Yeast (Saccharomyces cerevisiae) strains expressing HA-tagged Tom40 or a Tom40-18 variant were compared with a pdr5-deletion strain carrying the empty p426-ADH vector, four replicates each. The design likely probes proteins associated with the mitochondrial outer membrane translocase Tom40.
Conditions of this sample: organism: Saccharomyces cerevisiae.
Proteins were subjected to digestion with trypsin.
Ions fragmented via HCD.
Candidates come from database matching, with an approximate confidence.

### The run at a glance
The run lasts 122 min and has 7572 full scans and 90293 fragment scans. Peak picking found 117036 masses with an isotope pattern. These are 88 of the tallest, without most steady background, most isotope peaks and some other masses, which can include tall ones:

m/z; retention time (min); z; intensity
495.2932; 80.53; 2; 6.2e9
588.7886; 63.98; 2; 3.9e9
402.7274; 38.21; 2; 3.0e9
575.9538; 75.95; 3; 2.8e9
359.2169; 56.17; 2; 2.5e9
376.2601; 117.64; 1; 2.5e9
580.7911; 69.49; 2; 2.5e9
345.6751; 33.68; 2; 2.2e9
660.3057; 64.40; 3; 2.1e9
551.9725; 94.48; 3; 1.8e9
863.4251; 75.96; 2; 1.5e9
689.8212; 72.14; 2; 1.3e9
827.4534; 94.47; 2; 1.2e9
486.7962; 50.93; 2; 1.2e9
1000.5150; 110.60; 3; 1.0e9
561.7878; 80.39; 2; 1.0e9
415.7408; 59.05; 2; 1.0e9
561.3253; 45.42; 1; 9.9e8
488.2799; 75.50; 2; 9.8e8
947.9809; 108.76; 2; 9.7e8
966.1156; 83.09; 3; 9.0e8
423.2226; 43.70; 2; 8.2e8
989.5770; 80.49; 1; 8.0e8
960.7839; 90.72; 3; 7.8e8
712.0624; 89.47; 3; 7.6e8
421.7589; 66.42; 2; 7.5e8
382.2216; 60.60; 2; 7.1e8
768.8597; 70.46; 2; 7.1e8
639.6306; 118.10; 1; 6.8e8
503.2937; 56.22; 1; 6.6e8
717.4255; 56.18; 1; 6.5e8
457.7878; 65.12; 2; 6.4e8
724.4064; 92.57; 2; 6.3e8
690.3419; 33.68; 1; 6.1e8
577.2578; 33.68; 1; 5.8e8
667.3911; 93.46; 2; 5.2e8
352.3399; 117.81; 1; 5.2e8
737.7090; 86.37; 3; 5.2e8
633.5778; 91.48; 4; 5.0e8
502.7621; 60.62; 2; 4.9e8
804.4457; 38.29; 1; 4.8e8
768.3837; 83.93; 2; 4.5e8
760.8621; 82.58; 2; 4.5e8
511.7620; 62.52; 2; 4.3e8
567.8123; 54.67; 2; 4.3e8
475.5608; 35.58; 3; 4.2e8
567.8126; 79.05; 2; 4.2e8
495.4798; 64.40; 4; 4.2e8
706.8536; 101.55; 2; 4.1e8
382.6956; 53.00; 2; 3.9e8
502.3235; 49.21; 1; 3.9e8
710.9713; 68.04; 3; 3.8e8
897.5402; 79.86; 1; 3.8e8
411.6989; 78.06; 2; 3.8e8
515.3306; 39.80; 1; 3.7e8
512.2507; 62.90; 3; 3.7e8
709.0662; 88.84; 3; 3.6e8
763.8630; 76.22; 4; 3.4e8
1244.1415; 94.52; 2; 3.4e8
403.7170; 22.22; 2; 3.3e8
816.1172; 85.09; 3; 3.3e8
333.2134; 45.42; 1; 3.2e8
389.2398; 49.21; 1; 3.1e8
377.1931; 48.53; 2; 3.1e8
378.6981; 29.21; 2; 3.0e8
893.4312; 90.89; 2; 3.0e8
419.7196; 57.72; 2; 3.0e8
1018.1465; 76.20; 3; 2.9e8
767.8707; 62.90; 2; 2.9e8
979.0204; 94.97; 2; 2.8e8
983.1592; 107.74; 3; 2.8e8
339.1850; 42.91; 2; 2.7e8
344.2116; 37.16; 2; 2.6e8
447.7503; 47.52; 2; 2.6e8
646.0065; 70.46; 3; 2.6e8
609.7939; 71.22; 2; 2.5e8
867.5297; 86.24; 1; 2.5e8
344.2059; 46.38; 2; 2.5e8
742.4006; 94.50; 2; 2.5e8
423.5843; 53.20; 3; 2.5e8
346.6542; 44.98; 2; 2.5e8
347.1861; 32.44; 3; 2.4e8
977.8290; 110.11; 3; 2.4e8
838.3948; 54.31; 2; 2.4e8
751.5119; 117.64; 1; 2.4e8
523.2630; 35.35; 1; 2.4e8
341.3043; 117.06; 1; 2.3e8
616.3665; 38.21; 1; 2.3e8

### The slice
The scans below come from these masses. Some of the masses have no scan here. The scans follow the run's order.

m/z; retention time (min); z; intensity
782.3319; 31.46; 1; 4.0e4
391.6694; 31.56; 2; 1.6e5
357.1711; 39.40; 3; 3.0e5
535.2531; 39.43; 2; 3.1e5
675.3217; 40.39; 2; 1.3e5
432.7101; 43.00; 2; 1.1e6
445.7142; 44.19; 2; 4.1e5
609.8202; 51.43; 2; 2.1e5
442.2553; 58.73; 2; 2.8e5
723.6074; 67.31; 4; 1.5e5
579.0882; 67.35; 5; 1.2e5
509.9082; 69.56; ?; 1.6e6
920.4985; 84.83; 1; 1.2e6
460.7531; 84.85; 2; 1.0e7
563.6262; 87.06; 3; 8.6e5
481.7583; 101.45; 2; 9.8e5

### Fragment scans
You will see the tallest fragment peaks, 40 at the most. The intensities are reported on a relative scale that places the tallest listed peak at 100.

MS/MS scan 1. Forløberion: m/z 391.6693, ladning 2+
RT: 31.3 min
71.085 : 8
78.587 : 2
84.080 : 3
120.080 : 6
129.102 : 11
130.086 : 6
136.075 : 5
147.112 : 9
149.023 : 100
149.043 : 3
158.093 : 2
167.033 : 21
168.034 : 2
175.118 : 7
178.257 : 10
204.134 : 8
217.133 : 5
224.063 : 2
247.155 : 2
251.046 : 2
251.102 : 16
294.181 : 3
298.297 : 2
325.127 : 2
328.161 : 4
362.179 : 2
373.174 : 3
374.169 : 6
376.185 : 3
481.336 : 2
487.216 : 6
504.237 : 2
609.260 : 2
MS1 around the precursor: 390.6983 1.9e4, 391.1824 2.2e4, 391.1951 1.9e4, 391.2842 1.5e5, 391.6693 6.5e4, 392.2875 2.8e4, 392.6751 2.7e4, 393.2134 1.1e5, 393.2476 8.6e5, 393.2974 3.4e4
First choice: DYQGDGK
ID confidence: fairly high
Fragment ions: 84.080 -> immonium K-NH3, 129.102 -> y1-H2O, 130.086 -> y1-NH3, 136.075 -> immonium Y, 147.112 -> y1, 204.134 -> y2, 251.102 -> a2, 376.185 -> y4, 487.216 -> y5-NH3, 504.237 -> y5

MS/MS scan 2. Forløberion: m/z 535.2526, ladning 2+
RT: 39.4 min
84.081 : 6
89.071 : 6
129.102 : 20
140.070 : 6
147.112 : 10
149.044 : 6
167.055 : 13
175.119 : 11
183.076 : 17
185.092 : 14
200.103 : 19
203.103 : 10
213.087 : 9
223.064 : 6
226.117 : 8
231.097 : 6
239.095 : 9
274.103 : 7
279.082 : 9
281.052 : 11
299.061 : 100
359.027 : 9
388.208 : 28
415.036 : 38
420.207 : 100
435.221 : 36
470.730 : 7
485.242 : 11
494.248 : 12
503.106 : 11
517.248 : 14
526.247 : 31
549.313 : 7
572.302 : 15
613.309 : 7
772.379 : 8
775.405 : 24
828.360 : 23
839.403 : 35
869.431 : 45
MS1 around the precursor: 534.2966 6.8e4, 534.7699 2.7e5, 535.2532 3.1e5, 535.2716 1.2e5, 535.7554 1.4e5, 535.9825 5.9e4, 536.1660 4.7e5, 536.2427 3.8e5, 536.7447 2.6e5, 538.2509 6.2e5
First choice: ETPEM[Oxidation]YKR
ID confidence: high
Fragment ions: 84.081 -> immonium K-NH3, 175.119 -> y1, 203.103 -> a2, 213.087 -> b2-H2O, 231.097 -> b2, 388.208 -> y6-CH4SO 2+, 420.207 -> y6 2+, 470.730 -> y7 2+, 526.247 -> precursor-H2O 2+, 549.313 -> y4-CH4SO, 613.309 -> y4, 775.405 -> y6-CH4SO, 839.403 -> y6

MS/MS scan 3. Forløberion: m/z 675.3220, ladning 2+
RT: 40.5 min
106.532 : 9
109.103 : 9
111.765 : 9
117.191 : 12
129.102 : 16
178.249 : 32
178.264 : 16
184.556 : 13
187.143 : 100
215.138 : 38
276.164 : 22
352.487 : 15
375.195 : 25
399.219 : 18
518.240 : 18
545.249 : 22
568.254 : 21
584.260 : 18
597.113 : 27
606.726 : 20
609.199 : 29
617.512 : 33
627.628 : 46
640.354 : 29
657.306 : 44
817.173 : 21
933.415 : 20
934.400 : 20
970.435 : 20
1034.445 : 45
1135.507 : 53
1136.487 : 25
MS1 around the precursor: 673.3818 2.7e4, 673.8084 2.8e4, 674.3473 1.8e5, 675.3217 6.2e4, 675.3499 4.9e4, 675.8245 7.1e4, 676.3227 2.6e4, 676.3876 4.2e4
First choice: TLTTSETAHNM[Oxidation]K
ID confidence: fairly high
Fragment ions: 129.102 -> y1-H2O, 187.143 -> a2, 215.138 -> b2, 399.219 -> b4-H2O, 545.249 -> y4, 568.254 -> y10 2+, 933.415 -> y8, 1034.445 -> y9, 1135.507 -> y10

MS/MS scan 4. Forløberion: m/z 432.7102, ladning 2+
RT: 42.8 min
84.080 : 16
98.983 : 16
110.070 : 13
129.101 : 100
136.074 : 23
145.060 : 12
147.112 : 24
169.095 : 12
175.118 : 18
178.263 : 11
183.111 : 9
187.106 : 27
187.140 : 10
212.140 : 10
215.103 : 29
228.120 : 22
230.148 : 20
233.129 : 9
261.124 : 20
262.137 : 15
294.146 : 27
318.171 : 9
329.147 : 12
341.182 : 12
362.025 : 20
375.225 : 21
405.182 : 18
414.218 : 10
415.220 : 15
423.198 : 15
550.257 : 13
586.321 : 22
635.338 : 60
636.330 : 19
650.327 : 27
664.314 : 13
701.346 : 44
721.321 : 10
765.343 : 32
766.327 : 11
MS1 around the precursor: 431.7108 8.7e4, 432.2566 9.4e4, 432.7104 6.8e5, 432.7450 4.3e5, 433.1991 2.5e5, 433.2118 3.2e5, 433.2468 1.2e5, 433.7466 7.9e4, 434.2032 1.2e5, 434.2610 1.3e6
First choice: VDNLEM[Oxidation]K
ID confidence: high
Fragment ions: 84.080 -> immonium K-NH3, 129.101 -> y1-H2O, 147.112 -> y1, 187.106 -> a2, 215.103 -> b2, 230.148 -> y2-CH4SO, 294.146 -> y2, 329.147 -> b3, 405.182 -> y3-H2O, 423.198 -> y3, 586.321 -> y5-CH4SO, 650.327 -> y5, 701.346 -> y6-CH4SO, 765.343 -> y6

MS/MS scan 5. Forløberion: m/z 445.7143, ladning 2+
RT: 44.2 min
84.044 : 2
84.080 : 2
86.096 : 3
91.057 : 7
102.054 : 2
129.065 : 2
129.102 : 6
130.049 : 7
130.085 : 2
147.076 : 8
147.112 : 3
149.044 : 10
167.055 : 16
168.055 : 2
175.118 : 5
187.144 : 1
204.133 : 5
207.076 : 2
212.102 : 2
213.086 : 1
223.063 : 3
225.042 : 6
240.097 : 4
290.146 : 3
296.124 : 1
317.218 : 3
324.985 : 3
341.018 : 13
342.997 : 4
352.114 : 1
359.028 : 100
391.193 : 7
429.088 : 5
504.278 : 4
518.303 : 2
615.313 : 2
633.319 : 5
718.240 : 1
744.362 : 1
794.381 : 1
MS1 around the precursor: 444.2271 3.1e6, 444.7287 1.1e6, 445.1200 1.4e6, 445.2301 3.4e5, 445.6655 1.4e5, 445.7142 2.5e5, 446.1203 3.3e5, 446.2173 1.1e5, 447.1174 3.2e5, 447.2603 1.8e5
First choice: EQELTDR
ID confidence: fairly high
Fragment ions: 84.044 -> immonium E-H2O, 86.096 -> immonium L/I, 102.054 -> a1, 175.118 -> y1, 240.097 -> b2-H2O, 290.146 -> y2, 391.193 -> y3, 504.278 -> y4, 615.313 -> y5-H2O, 633.319 -> y5

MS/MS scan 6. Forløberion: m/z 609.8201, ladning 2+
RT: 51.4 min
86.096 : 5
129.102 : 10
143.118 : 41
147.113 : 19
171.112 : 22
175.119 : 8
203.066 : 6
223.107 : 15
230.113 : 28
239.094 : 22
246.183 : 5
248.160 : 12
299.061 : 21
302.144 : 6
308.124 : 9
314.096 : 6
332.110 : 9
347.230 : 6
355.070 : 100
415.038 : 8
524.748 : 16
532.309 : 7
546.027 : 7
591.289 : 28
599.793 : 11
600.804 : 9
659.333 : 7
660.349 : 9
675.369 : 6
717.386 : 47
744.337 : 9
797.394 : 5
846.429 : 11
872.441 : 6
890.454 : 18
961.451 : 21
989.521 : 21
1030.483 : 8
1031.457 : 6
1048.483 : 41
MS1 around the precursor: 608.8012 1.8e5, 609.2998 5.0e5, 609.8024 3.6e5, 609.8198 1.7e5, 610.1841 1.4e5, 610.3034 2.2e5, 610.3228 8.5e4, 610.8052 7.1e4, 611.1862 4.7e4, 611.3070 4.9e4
First choice: TQVNTGGESVVK
ID confidence: fairly high
Fragment ions: 129.102 -> y1-H2O, 147.113 -> y1, 230.113 -> b2, 246.183 -> y2, 600.804 -> precursor-H2O 2+, 675.369 -> y7, 872.441 -> y9-H2O, 890.454 -> y9, 989.521 -> y10

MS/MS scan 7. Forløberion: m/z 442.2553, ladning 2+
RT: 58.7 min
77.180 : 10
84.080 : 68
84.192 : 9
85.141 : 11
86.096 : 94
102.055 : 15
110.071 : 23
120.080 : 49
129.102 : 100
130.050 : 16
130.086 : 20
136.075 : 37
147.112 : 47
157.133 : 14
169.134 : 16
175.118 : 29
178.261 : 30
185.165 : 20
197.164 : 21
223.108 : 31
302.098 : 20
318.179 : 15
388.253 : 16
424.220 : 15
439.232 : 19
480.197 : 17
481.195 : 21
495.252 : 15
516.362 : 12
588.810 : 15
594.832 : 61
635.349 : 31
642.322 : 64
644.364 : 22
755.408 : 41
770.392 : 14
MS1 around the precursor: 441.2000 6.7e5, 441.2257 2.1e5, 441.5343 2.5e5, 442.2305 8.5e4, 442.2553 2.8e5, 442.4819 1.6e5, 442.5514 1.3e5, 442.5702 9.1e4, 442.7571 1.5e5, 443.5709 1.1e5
First choice: KLFANYK
ID confidence: high
Fragment ions: 84.080 -> immonium K-NH3, 86.096 -> immonium L/I, 120.080 -> immonium F, 129.102 -> y1-H2O, 130.086 -> y1-NH3, 136.075 -> immonium Y, 147.112 -> y1, 424.220 -> y3, 495.252 -> y4, 642.322 -> y5, 755.408 -> y6

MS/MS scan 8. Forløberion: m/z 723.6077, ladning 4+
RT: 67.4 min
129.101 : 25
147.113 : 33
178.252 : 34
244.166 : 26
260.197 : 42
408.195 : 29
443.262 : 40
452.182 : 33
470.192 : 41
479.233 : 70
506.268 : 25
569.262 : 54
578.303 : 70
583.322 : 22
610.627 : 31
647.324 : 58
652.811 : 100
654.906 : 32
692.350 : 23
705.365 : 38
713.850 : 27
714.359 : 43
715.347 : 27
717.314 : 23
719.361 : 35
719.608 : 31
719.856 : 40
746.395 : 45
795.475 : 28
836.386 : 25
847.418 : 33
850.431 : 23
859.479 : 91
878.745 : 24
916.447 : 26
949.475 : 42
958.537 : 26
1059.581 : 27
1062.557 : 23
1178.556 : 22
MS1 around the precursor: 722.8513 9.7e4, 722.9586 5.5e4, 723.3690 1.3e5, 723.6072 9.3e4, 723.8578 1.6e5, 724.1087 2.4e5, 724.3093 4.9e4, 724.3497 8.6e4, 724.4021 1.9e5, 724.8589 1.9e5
First choice: KPTNTLQGTNHAYHEHILNTDMDLK
ID confidence: fairly high
Fragment ions: 129.101 -> y1-H2O, 147.113 -> y1, 260.197 -> y2, 506.268 -> y4, 610.627 -> b16 3+, 713.850 -> b13 2+, 719.361 -> precursor-NH3 4+, 719.608 -> precursor-NH3 4+ isotope, 719.856 -> precursor-NH3 4+ 2nd isotope, 836.386 -> y7, 949.475 -> y8, 1062.557 -> y9

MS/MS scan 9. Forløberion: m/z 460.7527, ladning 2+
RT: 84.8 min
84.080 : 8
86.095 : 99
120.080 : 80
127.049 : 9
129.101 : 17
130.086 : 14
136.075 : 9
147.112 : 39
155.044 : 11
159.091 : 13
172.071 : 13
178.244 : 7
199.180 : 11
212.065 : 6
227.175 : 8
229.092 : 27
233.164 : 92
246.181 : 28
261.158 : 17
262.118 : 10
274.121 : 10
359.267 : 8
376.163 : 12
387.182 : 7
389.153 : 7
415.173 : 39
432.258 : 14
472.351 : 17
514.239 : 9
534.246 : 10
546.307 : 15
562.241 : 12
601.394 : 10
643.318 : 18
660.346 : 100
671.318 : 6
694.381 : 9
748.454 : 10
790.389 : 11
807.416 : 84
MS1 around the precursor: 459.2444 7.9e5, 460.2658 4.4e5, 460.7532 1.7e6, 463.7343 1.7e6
First choice: LFNNWVK
ID confidence: high
Fragment ions: 84.080 -> immonium K-NH3, 86.095 -> immonium L/I, 120.080 -> immonium F, 129.101 -> y1-H2O, 130.086 -> y1-NH3, 147.112 -> y1, 159.091 -> immonium W, 229.092 -> internal-NN, 233.164 -> a2, 246.181 -> y2, 261.158 -> b2, 262.118 -> internal-FN, 376.163 -> internal-FNN, 415.173 -> internal-NNW, 432.258 -> y3, 514.239 -> internal-NNWV, 546.307 -> y4, 562.241 -> internal-FNNW, 643.318 -> y5-NH3, 660.346 -> y5, 790.389 -> y6-NH3, 807.416 -> y6

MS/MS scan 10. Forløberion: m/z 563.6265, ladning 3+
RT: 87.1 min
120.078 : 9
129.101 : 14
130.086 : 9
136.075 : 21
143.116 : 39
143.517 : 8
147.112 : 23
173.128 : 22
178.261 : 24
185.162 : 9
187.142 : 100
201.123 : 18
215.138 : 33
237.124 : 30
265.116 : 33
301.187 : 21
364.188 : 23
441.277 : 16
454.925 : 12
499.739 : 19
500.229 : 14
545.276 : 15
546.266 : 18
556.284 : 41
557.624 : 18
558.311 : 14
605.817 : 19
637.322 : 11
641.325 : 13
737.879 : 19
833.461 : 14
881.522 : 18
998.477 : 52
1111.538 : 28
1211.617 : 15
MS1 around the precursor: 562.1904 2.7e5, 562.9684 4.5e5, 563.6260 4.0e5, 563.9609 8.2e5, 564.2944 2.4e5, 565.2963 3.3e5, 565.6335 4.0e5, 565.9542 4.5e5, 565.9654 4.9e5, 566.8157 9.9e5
First choice: TLTYVIGENHDLWK
ID confidence: fairly high
Fragment ions: 130.086 -> y1-NH3, 136.075 -> immonium Y, 147.112 -> y1, 187.142 -> a2, 215.138 -> b2, 364.188 -> internal-TYV, 499.739 -> y8 2+, 556.284 -> y9 2+, 557.624 -> precursor-H2O 3+, 605.817 -> y10 2+, 737.879 -> y12 2+, 998.477 -> y8, 1111.538 -> y9

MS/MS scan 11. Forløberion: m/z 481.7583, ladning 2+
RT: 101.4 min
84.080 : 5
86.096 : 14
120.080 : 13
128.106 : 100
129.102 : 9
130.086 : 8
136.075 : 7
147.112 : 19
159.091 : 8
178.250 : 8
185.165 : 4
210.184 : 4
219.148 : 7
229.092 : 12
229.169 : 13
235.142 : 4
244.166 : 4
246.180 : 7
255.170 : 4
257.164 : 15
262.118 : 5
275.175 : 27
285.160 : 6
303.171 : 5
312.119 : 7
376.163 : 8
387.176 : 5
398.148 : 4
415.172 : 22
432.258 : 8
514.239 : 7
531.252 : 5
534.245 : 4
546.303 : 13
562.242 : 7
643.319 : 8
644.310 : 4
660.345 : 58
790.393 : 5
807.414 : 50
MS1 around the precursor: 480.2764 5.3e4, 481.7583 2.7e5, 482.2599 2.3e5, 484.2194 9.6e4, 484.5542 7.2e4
Relative to scan 9, the neutral mass is about 42.01 Da heavier. Shared peaks include scan 9's y1, y2, y3, y4, y5 and y6. Shifted by that mass: scan 9's b2 to 303.171.
First choice: [Acetyl]-LFNNWVK
ID confidence: medium
Fragment ions: 84.080 -> immonium K-NH3, 86.096 -> immonium L/I, 120.080 -> immonium F, 128.106 -> a1, 129.102 -> y1-H2O, 130.086 -> y1-NH3, 147.112 -> y1, 159.091 -> immonium W, 229.092 -> internal-NN, 246.180 -> y2, 262.118 -> internal-FN, 275.175 -> a2, 285.160 -> b2-H2O, 303.171 -> b2, 376.163 -> internal-FNN, 415.172 -> internal-NNW, 432.258 -> y3, 514.239 -> internal-NNWV, 531.252 -> b4, 546.303 -> y4, 562.242 -> internal-FNNW, 643.319 -> y5-NH3, 660.345 -> y5, 790.393 -> y6-NH3, 807.414 -> y6

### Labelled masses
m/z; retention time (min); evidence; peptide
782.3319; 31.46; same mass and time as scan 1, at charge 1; DYQGDGK
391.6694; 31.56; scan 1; DYQGDGK
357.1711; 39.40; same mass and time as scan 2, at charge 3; ETPEM[Oxidation]YKR
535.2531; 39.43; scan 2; ETPEM[Oxidation]YKR
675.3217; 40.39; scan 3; TLTTSETAHNM[Oxidation]K
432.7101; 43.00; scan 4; VDNLEM[Oxidation]K
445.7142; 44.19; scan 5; EQELTDR
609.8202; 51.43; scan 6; TQVNTGGESVVK
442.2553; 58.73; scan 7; KLFANYK
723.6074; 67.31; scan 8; KPTNTLQGTNHAYHEHILNTDMDLK
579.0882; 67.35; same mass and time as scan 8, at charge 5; KPTNTLQGTNHAYHEHILNTDMDLK
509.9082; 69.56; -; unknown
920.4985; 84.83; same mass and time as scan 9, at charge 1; LFNNWVK
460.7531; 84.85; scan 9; LFNNWVK
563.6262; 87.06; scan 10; TLTYVIGENHDLWK
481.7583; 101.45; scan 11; [Acetyl]-LFNNWVK (uncertain)